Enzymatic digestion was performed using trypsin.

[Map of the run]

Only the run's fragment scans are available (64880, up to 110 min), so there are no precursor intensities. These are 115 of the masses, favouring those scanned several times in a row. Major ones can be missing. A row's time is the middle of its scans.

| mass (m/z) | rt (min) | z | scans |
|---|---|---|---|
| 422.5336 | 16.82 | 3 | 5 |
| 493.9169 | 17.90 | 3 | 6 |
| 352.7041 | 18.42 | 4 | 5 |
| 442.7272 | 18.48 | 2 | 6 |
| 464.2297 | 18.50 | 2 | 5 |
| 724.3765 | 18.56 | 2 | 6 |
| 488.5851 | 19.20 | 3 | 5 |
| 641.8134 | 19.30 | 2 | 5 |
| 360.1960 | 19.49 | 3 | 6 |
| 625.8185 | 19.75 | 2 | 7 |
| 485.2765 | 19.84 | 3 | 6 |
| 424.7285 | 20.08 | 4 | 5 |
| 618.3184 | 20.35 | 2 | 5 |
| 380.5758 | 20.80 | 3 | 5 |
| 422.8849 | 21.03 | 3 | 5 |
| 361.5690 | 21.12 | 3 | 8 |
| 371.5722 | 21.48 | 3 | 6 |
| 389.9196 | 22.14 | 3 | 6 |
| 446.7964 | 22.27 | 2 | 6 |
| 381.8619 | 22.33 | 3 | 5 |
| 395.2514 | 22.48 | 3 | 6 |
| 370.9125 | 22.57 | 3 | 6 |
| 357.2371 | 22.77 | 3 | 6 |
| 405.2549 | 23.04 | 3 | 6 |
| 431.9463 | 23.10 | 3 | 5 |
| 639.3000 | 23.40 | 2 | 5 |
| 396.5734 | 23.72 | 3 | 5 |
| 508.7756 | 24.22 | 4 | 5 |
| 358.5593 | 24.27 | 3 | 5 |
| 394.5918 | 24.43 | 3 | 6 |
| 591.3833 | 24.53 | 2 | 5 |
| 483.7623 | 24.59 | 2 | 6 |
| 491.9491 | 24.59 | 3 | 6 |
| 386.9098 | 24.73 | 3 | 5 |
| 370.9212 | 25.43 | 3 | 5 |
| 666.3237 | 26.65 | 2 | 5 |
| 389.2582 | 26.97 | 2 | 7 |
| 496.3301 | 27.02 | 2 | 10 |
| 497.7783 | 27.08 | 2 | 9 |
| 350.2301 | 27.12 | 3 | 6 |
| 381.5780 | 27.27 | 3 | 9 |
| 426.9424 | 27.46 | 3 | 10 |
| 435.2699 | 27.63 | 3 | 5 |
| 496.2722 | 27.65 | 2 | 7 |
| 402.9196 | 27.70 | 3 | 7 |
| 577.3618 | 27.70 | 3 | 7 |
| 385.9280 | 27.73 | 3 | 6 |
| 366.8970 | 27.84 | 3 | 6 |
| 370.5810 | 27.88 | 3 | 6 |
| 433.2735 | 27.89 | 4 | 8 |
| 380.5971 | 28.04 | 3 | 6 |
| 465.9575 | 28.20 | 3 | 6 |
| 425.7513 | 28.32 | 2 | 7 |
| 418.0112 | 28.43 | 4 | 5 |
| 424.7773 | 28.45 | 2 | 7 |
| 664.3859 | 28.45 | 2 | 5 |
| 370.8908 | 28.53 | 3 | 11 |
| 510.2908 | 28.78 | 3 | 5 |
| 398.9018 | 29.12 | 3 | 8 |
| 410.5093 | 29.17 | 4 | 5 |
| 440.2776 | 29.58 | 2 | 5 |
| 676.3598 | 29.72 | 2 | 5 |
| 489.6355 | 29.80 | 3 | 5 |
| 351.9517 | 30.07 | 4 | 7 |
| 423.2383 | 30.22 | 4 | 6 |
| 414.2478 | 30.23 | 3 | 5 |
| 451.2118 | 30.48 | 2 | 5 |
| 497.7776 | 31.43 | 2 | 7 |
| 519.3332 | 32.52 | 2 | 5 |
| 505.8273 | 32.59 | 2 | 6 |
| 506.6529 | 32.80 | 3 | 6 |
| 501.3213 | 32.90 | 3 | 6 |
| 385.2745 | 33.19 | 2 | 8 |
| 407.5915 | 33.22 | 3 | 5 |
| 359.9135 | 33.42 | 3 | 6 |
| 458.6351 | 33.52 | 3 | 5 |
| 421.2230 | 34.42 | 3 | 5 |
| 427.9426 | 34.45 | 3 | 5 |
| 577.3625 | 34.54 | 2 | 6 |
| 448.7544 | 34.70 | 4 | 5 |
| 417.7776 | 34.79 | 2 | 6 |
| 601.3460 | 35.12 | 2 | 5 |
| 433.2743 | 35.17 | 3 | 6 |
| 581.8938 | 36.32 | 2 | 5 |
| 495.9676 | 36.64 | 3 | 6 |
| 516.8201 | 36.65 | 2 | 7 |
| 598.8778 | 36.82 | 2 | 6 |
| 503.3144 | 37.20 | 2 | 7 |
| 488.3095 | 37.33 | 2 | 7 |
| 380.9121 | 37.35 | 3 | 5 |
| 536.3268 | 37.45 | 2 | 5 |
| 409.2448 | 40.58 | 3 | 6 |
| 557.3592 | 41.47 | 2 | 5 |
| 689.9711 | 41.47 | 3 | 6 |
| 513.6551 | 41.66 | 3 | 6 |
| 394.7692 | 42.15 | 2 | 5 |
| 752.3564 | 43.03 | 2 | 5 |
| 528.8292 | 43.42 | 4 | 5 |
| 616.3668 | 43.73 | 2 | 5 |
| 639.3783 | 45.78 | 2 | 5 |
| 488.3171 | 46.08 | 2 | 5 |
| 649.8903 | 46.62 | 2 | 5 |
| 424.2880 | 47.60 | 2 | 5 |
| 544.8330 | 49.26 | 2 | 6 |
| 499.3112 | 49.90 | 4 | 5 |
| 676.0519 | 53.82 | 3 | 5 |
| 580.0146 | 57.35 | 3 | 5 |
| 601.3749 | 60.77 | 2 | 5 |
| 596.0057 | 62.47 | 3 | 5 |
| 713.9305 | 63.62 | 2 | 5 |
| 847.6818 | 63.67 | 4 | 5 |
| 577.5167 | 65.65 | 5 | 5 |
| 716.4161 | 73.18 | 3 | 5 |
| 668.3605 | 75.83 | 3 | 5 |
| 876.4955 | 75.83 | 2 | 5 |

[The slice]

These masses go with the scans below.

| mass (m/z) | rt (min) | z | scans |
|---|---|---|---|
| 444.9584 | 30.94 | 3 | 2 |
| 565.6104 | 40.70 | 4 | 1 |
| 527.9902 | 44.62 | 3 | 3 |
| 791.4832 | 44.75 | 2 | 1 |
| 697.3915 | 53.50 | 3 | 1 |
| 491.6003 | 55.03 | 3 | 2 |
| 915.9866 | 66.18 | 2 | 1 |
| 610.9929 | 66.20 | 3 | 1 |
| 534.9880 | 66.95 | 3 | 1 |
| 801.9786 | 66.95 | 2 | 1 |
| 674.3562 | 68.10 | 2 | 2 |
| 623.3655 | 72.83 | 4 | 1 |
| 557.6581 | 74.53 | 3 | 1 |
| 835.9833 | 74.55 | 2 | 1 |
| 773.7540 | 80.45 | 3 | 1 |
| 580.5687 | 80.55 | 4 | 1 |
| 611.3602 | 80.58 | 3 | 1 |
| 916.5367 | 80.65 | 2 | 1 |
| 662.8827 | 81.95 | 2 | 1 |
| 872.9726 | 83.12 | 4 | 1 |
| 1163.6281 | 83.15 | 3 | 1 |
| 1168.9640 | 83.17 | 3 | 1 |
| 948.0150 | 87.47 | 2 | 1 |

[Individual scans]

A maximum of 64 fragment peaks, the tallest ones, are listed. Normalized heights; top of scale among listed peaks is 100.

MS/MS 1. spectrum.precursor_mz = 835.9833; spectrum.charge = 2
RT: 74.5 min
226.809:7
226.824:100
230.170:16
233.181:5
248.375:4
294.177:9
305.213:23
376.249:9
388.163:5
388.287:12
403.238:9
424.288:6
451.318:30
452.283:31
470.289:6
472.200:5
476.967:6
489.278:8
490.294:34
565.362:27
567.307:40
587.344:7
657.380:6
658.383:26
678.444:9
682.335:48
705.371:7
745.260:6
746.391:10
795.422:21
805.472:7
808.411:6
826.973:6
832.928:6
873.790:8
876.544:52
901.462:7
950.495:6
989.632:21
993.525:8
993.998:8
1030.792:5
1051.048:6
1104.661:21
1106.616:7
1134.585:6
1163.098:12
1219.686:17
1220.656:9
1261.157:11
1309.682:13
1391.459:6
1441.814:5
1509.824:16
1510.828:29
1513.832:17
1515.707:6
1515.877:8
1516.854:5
Matched peaks:
451.318 y1
565.362 y2
678.444 y3
876.544 y5
989.632 y6
1104.661 y7
1219.686 y8
452.283 b1
567.307 b2
682.335 b3
795.422 b4
993.525 b6
1106.616 b7
1220.656 b8
424.288 a1
826.973 prec-H2O²⁺
305.213 cleaved tag
Top hit: [TMTpro]-FN[Deamidated]DLPTLNK[TMTpro]
P(correct): 99%
Close rivals: none

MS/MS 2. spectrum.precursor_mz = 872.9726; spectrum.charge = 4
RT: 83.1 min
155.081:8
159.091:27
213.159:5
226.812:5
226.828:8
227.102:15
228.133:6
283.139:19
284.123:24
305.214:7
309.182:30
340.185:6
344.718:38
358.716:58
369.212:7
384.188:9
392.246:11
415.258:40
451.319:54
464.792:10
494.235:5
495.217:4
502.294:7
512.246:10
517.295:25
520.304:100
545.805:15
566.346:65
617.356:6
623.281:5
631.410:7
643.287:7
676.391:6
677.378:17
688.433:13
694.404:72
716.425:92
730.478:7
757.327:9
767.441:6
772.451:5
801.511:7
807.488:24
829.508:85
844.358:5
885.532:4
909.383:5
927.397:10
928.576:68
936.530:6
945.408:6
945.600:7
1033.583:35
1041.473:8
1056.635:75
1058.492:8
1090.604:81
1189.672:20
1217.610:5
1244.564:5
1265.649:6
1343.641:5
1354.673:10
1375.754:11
Matched peaks:
451.319 y1
566.346 y2
694.404 y3
807.488 y4
936.530 y5
1033.583 y6
517.295 y6²⁺
1090.604 y7
545.805 y7²⁺
1189.672 y8
1375.754 y9
392.246 b1
520.304 b2
617.356 b3
716.425 b4
829.508 b5
928.576 b6
1056.635 b7
676.391 y3-H2O
677.378 y3-NH3
502.294 b2-H2O
688.433 a4
801.511 a5
155.081 internal-PG
213.159 internal-VL
227.102 internal-PE
228.133 internal-VQ
283.139 internal-QPG
284.123 internal-GPE
340.185 internal-PEI
384.188 internal-PGQT
512.246 internal-PGQTGA
159.091 imm W
305.214 cleaved tag
Top hit: [TMTpro]-SQPVLVQPGQTGAMNSTLWVGPEIQDK[TMTpro]
P(correct): 99%
Close rivals: none
Further peaks fit a co-eluting peptide: [TMTpro]-VQVVMSDMAPNMSGTPAVDIPR, charge 3, m/z 873.78; its peaks: b3 631.410, b4 730.478, y7 767.441, b9 1265.649, y13 1354.673

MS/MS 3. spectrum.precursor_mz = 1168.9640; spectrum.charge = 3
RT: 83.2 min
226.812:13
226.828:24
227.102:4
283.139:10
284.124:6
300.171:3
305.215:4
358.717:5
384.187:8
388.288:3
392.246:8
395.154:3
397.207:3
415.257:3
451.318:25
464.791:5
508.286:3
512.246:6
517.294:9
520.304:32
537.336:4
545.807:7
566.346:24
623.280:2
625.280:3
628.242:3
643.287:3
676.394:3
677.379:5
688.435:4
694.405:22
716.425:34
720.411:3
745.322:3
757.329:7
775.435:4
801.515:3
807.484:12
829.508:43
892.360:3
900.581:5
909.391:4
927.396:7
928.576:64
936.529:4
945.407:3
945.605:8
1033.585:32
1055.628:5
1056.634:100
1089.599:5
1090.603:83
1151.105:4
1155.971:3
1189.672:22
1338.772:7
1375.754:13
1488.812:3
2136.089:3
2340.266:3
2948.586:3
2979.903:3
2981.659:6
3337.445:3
Against scan 2, this peptide measures about 16.01 Da heavier. Recurring here: that scan's y4, y5, y6, y6²⁺, y7, y7²⁺, y8 and y9.
Matched peaks:
451.318 y1
566.346 y2
694.405 y3
807.484 y4
936.529 y5
1033.585 y6
517.294 y6²⁺
1090.603 y7
545.807 y7²⁺
1189.672 y8
1375.754 y9
392.246 b1
520.304 b2
716.425 b4
829.508 b5
928.576 b6
1056.634 b7
1338.772 b10
676.394 y3-H2O
677.379 y3-NH3
508.286 y6-H2O²⁺
801.515 a5
900.581 a6
227.102 internal-PE
283.139 internal-QPG
284.124 internal-GPE
300.171 internal-LW
384.187 internal-PGQT
397.207 internal-GPEI
512.246 internal-PGQTGA
537.336 internal-PVLVQ
305.215 cleaved tag
Top hit: [TMTpro]-SQPVLVQPGQTGAM[Oxidation]NSTLWVGPEIQDK[TMTpro]
P(correct): 99%
Close rivals: none

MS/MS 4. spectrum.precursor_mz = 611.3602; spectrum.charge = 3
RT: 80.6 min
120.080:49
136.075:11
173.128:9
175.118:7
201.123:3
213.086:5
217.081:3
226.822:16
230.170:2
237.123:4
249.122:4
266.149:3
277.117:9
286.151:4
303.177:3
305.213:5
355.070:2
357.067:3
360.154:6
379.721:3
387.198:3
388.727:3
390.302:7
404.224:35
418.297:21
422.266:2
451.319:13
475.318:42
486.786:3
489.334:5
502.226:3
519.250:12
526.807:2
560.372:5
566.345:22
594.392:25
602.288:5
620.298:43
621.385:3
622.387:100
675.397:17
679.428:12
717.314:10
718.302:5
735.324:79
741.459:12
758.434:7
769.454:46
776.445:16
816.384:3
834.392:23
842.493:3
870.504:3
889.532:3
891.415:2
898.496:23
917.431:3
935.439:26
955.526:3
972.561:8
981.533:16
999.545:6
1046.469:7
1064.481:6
Matched peaks:
451.319 y1
566.345 y2
679.428 y3
842.493 y4
418.297 b1
489.334 b2
560.372 b3
675.397 b4
776.445 b5
889.532 b6
758.434 b5-H2O
972.561 b7-H2O
390.302 a1
136.075 imm Y
305.213 cleaved tag
Top hit: [TMTpro]-IAADTLTYLDK[TMTpro]
P(correct): 99%
Close rivals: none

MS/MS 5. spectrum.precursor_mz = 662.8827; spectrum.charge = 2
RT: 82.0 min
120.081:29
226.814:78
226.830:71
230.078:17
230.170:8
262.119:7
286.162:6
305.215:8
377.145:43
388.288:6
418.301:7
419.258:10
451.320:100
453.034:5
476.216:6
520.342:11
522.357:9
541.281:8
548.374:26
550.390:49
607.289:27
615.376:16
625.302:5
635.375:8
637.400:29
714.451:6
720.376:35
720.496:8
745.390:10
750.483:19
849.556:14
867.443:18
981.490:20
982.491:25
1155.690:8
Matched peaks:
451.320 y1
637.400 y2
750.483 y3
849.556 y4
230.078 b2
377.145 b3
476.216 b4
120.081 imm F
305.215 cleaved tag
Top hit: NDFVVLWK[TMTpro]
P(correct): 99%
Close rivals: none

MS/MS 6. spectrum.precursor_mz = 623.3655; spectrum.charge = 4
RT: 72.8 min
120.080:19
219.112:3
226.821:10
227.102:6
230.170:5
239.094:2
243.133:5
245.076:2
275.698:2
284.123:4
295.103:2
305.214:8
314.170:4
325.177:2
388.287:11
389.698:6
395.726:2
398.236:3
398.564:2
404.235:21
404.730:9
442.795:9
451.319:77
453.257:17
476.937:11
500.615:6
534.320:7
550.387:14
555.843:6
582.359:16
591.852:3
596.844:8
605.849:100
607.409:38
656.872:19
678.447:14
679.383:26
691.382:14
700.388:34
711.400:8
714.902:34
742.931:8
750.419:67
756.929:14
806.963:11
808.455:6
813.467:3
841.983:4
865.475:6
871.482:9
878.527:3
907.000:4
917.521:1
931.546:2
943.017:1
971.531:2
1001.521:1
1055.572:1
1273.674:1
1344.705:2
Matched peaks:
451.319 y1
550.387 y2
275.698 y2²⁺
607.409 y3
678.447 y4
878.527 y6
534.320 b3
605.849 b6²⁺
679.383 b7²⁺
714.902 b8²⁺
750.419 b9²⁺
806.963 b10²⁺
871.482 b11²⁺
907.000 b12²⁺
596.844 b6-H2O²⁺
219.112 internal-FA
243.133 internal-LE
245.076 internal-DE
314.170 internal-ALE
120.080 imm F
305.214 cleaved tag
Top hit: [TMTpro]-GTADEK[TMTpro]FAALEAAGVK[TMTpro]
P(correct): 99%
Close rivals: none

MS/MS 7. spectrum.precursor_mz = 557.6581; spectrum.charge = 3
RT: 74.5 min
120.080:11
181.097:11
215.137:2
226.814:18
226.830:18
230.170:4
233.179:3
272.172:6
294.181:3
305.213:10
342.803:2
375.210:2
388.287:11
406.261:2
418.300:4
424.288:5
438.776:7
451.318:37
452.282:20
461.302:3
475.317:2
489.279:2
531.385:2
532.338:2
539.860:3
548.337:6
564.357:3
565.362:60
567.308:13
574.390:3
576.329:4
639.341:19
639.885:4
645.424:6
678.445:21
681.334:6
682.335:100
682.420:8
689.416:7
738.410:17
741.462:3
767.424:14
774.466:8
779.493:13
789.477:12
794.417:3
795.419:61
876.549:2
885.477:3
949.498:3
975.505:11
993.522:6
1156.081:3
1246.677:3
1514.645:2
Same neutral mass as scan 1, at another charge and at about the same time. Recurring here: that scan's b2, b3, b4, b6, y1, y2, y3 and y5.
Matched peaks:
451.318 y1
565.362 y2
678.445 y3
779.493 y4
876.549 y5
438.776 y5²⁺
452.282 b1
567.308 b2
682.335 b3
795.419 b4
993.522 b6
548.337 y2-NH3
975.505 b6-H2O
424.288 a1
767.424 a4
215.137 internal-TL
120.080 imm F
305.213 cleaved tag
Top hit: [TMTpro]-FN[Deamidated]DLPTLNK[TMTpro]
P(correct): 99%
Close rivals: none

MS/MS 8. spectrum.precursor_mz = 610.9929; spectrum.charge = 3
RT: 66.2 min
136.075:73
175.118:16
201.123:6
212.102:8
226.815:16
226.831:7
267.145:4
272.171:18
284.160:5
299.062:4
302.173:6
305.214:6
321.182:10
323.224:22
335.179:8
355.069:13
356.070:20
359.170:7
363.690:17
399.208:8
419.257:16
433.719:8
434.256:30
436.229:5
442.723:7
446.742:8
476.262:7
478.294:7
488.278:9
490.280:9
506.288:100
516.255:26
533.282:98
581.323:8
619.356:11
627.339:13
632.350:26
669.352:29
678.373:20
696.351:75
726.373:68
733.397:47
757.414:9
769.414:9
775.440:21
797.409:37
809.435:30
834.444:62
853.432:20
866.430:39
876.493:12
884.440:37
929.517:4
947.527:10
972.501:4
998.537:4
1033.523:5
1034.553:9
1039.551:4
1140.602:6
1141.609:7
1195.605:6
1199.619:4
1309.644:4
Matched peaks:
175.118 y1
436.229 y3
533.282 y4
267.145 y4²⁺
632.350 y5
733.397 y6
834.444 y7
947.527 y8
1034.553 y9
419.257 b1
506.288 b2
669.352 b3
726.373 b4
797.409 b5
884.440 b6
1199.619 b9
516.255 y4-NH3
929.517 y8-H2O
488.278 b2-H2O
866.430 b6-H2O
478.294 a2
769.414 a5
201.123 internal-SL
212.102 internal-PN
284.160 internal-SLT-H2O
302.173 internal-SLT
359.170 internal-PNF
136.075 imm Y
305.214 cleaved tag
Top hit: [TMTpro]-NSYGASLTTVPNFR
P(correct): 99%
Close rivals: none

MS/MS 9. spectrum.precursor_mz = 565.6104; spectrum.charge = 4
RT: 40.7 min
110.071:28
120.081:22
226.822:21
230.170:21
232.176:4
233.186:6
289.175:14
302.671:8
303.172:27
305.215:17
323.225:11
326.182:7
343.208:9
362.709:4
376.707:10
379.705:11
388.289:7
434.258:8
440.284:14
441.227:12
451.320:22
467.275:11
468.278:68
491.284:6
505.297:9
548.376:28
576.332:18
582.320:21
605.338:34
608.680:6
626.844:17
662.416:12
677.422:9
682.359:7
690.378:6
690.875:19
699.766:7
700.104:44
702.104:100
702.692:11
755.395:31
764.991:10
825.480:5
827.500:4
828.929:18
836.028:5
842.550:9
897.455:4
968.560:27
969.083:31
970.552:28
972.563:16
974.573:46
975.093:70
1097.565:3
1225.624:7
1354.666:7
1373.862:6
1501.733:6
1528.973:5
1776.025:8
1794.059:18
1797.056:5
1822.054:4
Matched peaks:
451.320 y1
842.550 y7²⁺
434.258 b1
505.297 b2
576.332 b3
305.215 cleaved tag
Top hit: [TMTpro]-EAAPAK[TMTpro]AEK[TMTpro]K[TMTpro]
P(correct): 45%
Close rivals: none

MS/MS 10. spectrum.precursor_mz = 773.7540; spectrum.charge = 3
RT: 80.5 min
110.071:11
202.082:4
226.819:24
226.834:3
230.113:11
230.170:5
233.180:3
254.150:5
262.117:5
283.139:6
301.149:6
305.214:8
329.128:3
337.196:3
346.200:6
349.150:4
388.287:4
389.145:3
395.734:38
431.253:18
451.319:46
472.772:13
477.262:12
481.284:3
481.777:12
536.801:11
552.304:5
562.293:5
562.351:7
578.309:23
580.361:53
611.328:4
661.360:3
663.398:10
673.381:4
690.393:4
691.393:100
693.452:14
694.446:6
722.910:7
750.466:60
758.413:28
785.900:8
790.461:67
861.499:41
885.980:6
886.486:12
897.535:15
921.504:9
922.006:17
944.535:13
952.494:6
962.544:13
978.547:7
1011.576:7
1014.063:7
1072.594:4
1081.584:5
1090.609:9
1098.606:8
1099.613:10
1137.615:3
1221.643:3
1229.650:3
Matched peaks:
451.319 y1
580.361 y2
693.452 y3
750.466 y4
897.535 y5
1011.576 y6
1098.606 y7
1229.650 y8
922.006 y14²⁺
477.262 b2
578.309 b3
691.393 b4
790.461 b5
861.499 b6
962.544 b7
1090.609 b8
1221.643 b9
562.351 y2-H2O
1081.584 y7-NH3
673.381 b4-H2O
944.535 b7-H2O
1072.594 b8-H2O
663.398 a4
202.082 internal-SN
230.113 internal-TQ
262.117 internal-NF
283.139 internal-ATQ-H2O
301.149 internal-ATQ
349.150 internal-SNF
305.214 cleaved tag
1099.613 y7+i
Top hit: [TMTpro]-GDTLVATQMSNFGLEK[TMTpro]
P(correct): 99%
Close rivals: none
Further peaks fit a co-eluting peptide: [TMTpro]-IGEIRDDILNVNGGAIALGHPVGATGTR, charge 4, m/z 773.43; its peaks: y6 562.293, y7 661.360, y8 758.413, y10 952.494

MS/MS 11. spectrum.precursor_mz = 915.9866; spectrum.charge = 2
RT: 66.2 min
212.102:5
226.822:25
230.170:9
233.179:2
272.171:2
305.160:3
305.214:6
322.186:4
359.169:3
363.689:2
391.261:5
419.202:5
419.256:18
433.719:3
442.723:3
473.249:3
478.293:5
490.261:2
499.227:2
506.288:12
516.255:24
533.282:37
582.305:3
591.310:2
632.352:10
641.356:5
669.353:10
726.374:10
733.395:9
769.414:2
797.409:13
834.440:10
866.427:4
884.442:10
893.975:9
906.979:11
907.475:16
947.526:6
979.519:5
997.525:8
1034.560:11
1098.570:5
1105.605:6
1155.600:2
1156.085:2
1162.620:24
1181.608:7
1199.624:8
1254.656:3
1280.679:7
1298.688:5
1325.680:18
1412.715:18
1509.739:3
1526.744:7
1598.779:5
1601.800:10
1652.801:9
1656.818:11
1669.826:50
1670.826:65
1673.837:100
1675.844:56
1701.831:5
The same neutral mass as scan 8, at another charge and at about the same time. Shared peaks include that scan's b6, b9, y4, y5, y6, y7, y8 and y9.
Matched peaks:
322.186 y2
533.282 y4
632.352 y5
733.395 y6
834.440 y7
947.526 y8
1034.560 y9
1105.605 y10
1162.620 y11
1325.680 y12
1412.715 y13
419.256 b1
506.288 b2
669.353 b3
726.374 b4
797.409 b5
884.442 b6
997.525 b7
1098.570 b8
1199.624 b9
1298.688 b10
305.160 y2-NH3
419.202 y3-NH3
516.255 y4-NH3
866.427 b6-H2O
979.519 b7-H2O
1181.608 b9-H2O
1280.679 b10-H2O
391.261 a1
478.293 a2
641.356 a3
769.414 a5
906.979 prec-H2O²⁺
907.475 prec-NH3²⁺
212.102 internal-PN
359.169 internal-PNF
305.214 cleaved tag
Top hit: [TMTpro]-NSYGASLTTVPNFR
P(correct): 99%
Close rivals: none

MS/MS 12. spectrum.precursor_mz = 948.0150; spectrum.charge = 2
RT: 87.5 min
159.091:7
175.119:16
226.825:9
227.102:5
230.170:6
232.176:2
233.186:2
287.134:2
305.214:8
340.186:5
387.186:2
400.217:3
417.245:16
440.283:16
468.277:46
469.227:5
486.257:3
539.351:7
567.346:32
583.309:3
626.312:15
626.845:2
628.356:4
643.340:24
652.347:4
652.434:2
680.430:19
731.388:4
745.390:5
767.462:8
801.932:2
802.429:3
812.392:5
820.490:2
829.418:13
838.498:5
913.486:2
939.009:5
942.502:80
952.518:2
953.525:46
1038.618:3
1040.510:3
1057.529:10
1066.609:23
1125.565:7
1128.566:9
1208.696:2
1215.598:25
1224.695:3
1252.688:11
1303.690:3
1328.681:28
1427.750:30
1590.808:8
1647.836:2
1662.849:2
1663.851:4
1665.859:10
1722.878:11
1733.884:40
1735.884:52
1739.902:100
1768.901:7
Matched peaks:
175.119 y1
417.245 y3
643.340 y5
829.418 y6
942.502 y7
1057.529 y8
1128.566 y9
1215.598 y10
1328.681 y11
1427.750 y12
468.277 b1
567.346 b2
680.430 b3
767.462 b4
838.498 b5
953.525 b6
1066.609 b7
1252.688 b8
287.134 y2-NH3
400.217 y3-NH3
626.312 y5-NH3
812.392 y6-NH3
1040.510 y8-NH3
820.490 b5-H2O
440.283 a1
539.351 a2
652.434 a3
1038.618 a7
1224.695 a8
939.009 prec-H2O²⁺
227.102 internal-PE
340.186 internal-PEL
387.186 internal-LSAD
469.227 internal-PELE
159.091 imm W
305.214 cleaved tag
Top hit: [TMTpro]-YVLSADIWPELER
P(correct): 99%
Close rivals: none
Further peaks fit a co-eluting peptide: [TMTpro]-GRPNTTVESGWLIPDAVDLGPWR, charge 3, m/z 947.50; its peaks: y5 628.356, y8 913.486, y10 1125.565, b10 1303.690

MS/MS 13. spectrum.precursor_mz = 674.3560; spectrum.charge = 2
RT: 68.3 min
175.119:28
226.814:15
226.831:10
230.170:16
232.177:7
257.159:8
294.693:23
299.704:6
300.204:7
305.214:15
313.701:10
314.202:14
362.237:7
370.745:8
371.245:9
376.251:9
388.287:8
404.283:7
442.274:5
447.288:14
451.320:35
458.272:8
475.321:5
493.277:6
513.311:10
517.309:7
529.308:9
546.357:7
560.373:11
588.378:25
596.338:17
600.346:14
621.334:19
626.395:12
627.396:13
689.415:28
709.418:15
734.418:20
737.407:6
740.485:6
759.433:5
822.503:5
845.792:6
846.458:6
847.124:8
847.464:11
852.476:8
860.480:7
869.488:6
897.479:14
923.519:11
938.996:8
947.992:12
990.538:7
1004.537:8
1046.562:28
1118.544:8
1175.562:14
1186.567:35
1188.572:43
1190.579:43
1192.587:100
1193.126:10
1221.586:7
Matched peaks:
175.119 y1
362.237 b1
493.277 b2
621.334 b3
734.418 b4
897.479 b5
869.488 a5
305.214 cleaved tag
Top hit: [TMTpro]-GMQLYFER
P(correct): 90%
Close rivals: none

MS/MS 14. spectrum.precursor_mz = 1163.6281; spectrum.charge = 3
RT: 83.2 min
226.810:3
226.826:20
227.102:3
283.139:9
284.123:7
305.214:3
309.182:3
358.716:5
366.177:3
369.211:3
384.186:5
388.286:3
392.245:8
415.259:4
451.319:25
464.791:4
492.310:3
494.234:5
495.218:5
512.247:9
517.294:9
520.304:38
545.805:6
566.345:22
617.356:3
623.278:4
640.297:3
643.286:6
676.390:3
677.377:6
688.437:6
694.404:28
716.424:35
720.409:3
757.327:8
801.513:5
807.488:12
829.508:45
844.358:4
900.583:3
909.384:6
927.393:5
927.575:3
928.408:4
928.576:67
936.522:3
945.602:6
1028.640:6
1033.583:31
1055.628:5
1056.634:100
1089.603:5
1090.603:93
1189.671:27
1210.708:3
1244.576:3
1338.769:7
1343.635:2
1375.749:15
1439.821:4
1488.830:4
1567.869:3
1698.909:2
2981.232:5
The same neutral mass as scan 2, at another charge and at about the same time. Recurring here: scan 2's y4, y5, y6, y6²⁺, y7, y7²⁺, y8 and y9.
Matched peaks:
451.319 y1
566.345 y2
694.404 y3
807.488 y4
936.522 y5
1033.583 y6
517.294 y6²⁺
1090.603 y7
545.805 y7²⁺
1189.671 y8
1375.749 y9
1488.830 y10
392.245 b1
520.304 b2
617.356 b3
716.424 b4
829.508 b5
928.576 b6
1056.634 b7
1210.708 b9
1338.769 b10
1439.821 b11
1567.869 b13
1698.909 b14
676.390 y3-H2O
677.377 y3-NH3
492.310 a2
801.513 a5
900.583 a6
1028.640 a7
227.102 internal-PE
283.139 internal-QPG
284.123 internal-GPE
384.186 internal-PGQT
512.247 internal-PGQTGA
305.214 cleaved tag
Top hit: [TMTpro]-SQPVLVQPGQTGAMNSTLWVGPEIQDK[TMTpro]
P(correct): 99%
Close rivals: none

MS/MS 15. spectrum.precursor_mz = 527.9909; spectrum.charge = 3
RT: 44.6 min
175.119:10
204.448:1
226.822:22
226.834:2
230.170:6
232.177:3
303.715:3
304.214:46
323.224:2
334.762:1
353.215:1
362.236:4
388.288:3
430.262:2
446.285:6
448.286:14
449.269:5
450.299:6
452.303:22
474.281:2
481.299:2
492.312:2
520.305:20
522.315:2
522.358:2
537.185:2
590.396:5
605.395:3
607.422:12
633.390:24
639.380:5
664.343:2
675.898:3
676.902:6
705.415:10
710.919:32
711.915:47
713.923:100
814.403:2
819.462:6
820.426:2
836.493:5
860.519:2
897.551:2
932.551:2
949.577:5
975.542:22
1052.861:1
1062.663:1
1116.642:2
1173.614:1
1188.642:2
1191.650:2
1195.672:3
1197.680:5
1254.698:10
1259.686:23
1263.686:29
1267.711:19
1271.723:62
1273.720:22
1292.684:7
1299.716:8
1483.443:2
Matched peaks:
175.119 y1
607.422 y2
304.214 y2²⁺
836.493 y4
949.577 y5
1062.663 y6
362.236 b1
449.269 b2
520.305 b3
633.390 b4
860.519 b6
975.542 b7
590.396 y2-NH3
705.415 y3-NH3
353.215 y3-NH3²⁺
819.462 y4-NH3
932.551 y5-NH3
492.312 a3
605.395 a4
522.315 prec-NH3³⁺
Top hit: [TMTpro]-GSALINDK[TMTpro]R
P(correct): 99%
Close rivals: none

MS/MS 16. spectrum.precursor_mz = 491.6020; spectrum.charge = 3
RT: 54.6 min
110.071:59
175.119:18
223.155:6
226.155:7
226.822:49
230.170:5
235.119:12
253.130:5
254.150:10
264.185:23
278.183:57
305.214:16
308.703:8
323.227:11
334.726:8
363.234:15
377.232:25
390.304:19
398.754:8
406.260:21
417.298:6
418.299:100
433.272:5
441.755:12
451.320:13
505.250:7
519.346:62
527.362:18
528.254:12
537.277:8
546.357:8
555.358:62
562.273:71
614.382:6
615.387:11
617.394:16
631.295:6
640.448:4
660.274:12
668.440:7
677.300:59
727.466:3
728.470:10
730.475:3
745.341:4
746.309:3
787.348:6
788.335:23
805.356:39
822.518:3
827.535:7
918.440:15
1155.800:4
Matched peaks:
175.119 y1
505.250 y4
253.130 y4²⁺
562.273 y5
677.300 y6
805.356 y7
918.440 y8
528.254 y9²⁺
418.299 b1
555.358 b2
278.183 b2²⁺
668.440 b3
334.726 b3²⁺
398.754 b4²⁺
660.274 y6-NH3
787.348 y7-H2O
788.335 y7-NH3
390.304 a1
527.362 a2
640.448 a3
110.071 imm H
305.214 cleaved tag
Top hit: [TMTpro]-LHLQN[Deamidated]GGSWR
P(correct): 99%
Close rivals: none

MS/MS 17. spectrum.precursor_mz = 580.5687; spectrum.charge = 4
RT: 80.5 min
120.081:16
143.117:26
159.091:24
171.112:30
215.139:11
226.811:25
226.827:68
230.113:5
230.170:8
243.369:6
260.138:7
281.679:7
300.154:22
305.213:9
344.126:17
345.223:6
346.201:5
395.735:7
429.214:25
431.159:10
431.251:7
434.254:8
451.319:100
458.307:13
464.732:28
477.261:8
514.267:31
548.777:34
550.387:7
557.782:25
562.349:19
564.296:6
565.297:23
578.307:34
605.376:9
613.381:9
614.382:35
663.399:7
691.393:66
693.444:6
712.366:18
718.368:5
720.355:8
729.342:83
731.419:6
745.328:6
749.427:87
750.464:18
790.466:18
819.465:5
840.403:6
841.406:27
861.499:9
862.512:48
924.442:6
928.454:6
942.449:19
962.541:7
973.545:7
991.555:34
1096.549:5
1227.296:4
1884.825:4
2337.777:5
The same neutral mass as scan 10, at another charge and at about the same time. The peaks in common include scan 10's b3, b4, b5, b6, b7, y1, y3 and y4.
Matched peaks:
451.319 y1
693.444 y3
750.464 y4
477.261 b2
578.307 b3
691.393 b4
790.466 b5
861.499 b6
962.541 b7
562.349 y2-H2O
281.679 y2-H2O²⁺
663.399 a4
300.154 internal-GLE
120.081 imm F
305.213 cleaved tag
Top hit: [TMTpro]-GDTLVATQMSNFGLEK[TMTpro]
P(correct): 99%
Close rivals: none

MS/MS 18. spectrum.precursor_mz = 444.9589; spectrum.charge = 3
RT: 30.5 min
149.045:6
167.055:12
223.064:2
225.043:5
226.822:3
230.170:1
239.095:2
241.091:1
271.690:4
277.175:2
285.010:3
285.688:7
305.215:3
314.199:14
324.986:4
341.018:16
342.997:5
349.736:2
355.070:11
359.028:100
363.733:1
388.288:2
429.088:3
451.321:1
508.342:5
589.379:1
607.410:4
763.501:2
Matched peaks:
451.321 y1
508.342 y2
607.410 y3
763.501 y5
285.688 b2²⁺
314.199 b3²⁺
363.733 b4²⁺
277.175 b2-NH3²⁺
305.215 cleaved tag
Top hit: K[TMTpro]HGVVGK[TMTpro]
P(correct): 45%
Close rivals: [TMTpro]-KHGVVGK[TMTpro] (40%)

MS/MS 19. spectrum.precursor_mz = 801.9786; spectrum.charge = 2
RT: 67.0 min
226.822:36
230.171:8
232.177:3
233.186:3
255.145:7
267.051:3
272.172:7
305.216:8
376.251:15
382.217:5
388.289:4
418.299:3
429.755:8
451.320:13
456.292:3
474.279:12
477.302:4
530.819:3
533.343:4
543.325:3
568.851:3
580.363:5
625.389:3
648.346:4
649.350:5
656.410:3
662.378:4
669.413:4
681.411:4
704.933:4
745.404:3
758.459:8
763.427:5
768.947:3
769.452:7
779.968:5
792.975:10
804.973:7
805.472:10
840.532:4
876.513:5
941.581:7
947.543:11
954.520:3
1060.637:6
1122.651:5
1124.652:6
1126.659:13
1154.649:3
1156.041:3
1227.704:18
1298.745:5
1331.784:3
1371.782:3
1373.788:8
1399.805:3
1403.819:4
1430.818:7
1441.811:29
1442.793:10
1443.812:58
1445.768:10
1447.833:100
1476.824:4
Matched peaks:
272.172 y2
456.292 y4
543.325 y5
656.410 y6
840.532 y8
941.581 y9
1126.659 y11
1227.704 y12
376.251 b1
477.302 b2
662.378 b4
763.427 b5
876.513 b6
947.543 b7
1060.637 b8
1331.784 b11
255.145 y2-NH3
792.975 prec-H2O²⁺
305.216 cleaved tag
Top hit: [TMTpro]-ATGQTLALSAIPR
P(correct): 99%
Close rivals: none

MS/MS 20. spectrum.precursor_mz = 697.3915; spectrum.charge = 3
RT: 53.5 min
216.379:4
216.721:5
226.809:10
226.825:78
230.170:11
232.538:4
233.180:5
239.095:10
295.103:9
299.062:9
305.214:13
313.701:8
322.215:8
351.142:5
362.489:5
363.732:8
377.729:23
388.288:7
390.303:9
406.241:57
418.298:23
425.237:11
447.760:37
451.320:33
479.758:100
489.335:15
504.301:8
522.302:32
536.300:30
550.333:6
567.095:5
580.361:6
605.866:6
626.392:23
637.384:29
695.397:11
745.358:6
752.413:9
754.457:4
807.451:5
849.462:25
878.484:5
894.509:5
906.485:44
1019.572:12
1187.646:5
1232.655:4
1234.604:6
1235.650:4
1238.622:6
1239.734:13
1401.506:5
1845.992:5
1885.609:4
Matched peaks:
451.320 y1
580.361 y2
637.384 y3
752.413 y4
849.462 y5
425.237 y5²⁺
906.485 y6
1019.572 y7
418.298 b1
489.335 b2
626.392 b3
313.701 b3²⁺
754.457 b4
377.729 b4²⁺
406.241 b5²⁺
479.758 b6²⁺
536.300 b7²⁺
894.509 b6-CH4SO
390.303 a1
305.214 cleaved tag
Top hit: [TMTpro]-LAHQGM[Oxidation]ILGPDGEK[TMTpro]
P(correct): 99%
Close rivals: none

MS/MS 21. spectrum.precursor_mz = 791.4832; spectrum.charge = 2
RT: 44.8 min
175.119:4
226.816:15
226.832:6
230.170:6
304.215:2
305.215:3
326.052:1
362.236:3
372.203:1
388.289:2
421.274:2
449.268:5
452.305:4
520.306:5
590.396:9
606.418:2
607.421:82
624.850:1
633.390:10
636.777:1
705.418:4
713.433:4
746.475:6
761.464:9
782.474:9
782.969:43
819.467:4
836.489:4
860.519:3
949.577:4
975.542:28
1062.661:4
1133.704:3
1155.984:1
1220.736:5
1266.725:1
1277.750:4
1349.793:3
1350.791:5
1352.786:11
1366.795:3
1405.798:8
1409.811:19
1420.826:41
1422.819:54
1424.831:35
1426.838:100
Same neutral mass as scan 15, in a different charge state and at about the same time. The peaks in common include scan 15's b4, b6, b7, y1, y2, y4, y5 and y6.
Matched peaks:
175.119 y1
607.421 y2
836.489 y4
949.577 y5
1062.661 y6
1133.704 y7
1220.736 y8
362.236 b1
449.268 b2
520.306 b3
633.390 b4
746.475 b5
860.519 b6
975.542 b7
590.396 y2-NH3
705.418 y3-NH3
819.467 y4-NH3
421.274 a2
782.474 prec-H2O²⁺
782.969 prec-NH3²⁺
305.215 cleaved tag
Top hit: [TMTpro]-GSALINDK[TMTpro]R
P(correct): 99%
Close rivals: none

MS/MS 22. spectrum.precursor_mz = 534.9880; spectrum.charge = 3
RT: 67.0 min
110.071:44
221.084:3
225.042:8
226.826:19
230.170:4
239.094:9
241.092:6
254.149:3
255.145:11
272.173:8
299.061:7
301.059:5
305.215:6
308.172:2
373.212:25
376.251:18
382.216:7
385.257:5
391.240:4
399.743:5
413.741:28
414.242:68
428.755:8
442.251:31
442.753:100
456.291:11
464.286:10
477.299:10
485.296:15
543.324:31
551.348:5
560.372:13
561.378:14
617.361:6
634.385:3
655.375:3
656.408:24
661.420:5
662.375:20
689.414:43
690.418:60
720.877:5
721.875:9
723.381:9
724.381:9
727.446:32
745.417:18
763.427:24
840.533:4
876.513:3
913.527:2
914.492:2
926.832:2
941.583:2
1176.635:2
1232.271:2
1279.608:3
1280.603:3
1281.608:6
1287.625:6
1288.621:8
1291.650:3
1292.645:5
The same neutral mass as scan 19, in a different charge state and at about the same time. The peaks in common include that scan's b5, b6, y2, y4, y5, y6, y8 and y9.
Matched peaks:
272.173 y2
385.257 y3
456.291 y4
543.324 y5
656.408 y6
727.446 y7
840.533 y8
941.583 y9
376.251 b1
477.299 b2
662.375 b4
763.427 b5
876.513 b6
255.145 y2-NH3
745.417 b5-H2O
634.385 a4
305.215 cleaved tag
Top hit: [TMTpro]-ATGQTLALSAIPR
P(correct): 99%
Close rivals: none

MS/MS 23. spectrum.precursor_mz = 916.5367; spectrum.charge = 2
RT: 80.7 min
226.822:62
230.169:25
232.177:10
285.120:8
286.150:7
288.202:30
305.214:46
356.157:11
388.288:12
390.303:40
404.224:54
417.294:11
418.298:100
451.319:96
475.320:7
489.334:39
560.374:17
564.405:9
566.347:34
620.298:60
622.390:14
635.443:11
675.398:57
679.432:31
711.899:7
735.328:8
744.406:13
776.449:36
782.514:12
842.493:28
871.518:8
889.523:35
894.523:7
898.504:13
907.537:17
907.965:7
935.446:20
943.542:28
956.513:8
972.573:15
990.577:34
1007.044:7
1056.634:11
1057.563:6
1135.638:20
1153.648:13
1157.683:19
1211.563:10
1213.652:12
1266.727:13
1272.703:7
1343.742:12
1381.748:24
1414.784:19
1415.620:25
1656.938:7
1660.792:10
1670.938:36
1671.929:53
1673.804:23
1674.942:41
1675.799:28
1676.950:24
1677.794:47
The same neutral mass as scan 4, at another charge and at about the same time. Shared peaks include that scan's b3, b4, b5, b6, y1, y2, y3 and y4.
Matched peaks:
451.319 y1
566.347 y2
679.432 y3
842.493 y4
943.542 y5
1056.634 y6
1157.683 y7
1272.703 y8
1343.742 y9
1414.784 y10
418.298 b1
489.334 b2
560.374 b3
675.398 b4
776.449 b5
889.523 b6
990.577 b7
1153.648 b8
1266.727 b9
1381.748 b10
871.518 b6-H2O
972.573 b7-H2O
1135.638 b8-H2O
390.303 a1
907.537 prec-H2O²⁺
305.214 cleaved tag
Top hit: [TMTpro]-IAADTLTYLDK[TMTpro]
P(correct): 99%
Close rivals: none

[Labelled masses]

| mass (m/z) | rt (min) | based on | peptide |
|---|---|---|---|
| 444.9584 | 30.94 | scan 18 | K[TMTpro]HGVVGK[TMTpro] (site uncertain) |
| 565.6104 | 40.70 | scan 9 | [TMTpro]-EAAPAK[TMTpro]AEK[TMTpro]K[TMTpro] (only a guess) |
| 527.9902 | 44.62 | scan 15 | [TMTpro]-GSALINDK[TMTpro]R |
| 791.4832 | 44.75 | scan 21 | [TMTpro]-GSALINDK[TMTpro]R |
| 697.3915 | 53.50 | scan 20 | [TMTpro]-LAHQGM[Oxidation]ILGPDGEK[TMTpro] |
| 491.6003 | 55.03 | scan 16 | [TMTpro]-LHLQN[Deamidated]GGSWR |
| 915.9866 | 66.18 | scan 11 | [TMTpro]-NSYGASLTTVPNFR |
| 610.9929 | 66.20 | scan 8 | [TMTpro]-NSYGASLTTVPNFR |
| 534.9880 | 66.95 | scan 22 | [TMTpro]-ATGQTLALSAIPR |
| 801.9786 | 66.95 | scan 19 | [TMTpro]-ATGQTLALSAIPR |
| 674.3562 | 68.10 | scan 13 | [TMTpro]-GMQLYFER |
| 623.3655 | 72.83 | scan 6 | [TMTpro]-GTADEK[TMTpro]FAALEAAGVK[TMTpro] |
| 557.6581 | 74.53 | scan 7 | [TMTpro]-FN[Deamidated]DLPTLNK[TMTpro] |
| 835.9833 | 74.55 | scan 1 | [TMTpro]-FN[Deamidated]DLPTLNK[TMTpro] |
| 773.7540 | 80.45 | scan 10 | [TMTpro]-GDTLVATQMSNFGLEK[TMTpro] |
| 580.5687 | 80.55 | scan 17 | [TMTpro]-GDTLVATQMSNFGLEK[TMTpro] |
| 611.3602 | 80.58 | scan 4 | [TMTpro]-IAADTLTYLDK[TMTpro] |
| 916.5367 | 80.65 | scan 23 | [TMTpro]-IAADTLTYLDK[TMTpro] |
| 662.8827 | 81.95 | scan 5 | NDFVVLWK[TMTpro] |
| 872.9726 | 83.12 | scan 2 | [TMTpro]-SQPVLVQPGQTGAMNSTLWVGPEIQDK[TMTpro] |
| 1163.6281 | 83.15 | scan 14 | [TMTpro]-SQPVLVQPGQTGAMNSTLWVGPEIQDK[TMTpro] |
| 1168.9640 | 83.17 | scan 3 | [TMTpro]-SQPVLVQPGQTGAM[Oxidation]NSTLWVGPEIQDK[TMTpro] |
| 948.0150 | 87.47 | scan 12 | [TMTpro]-YVLSADIWPELER |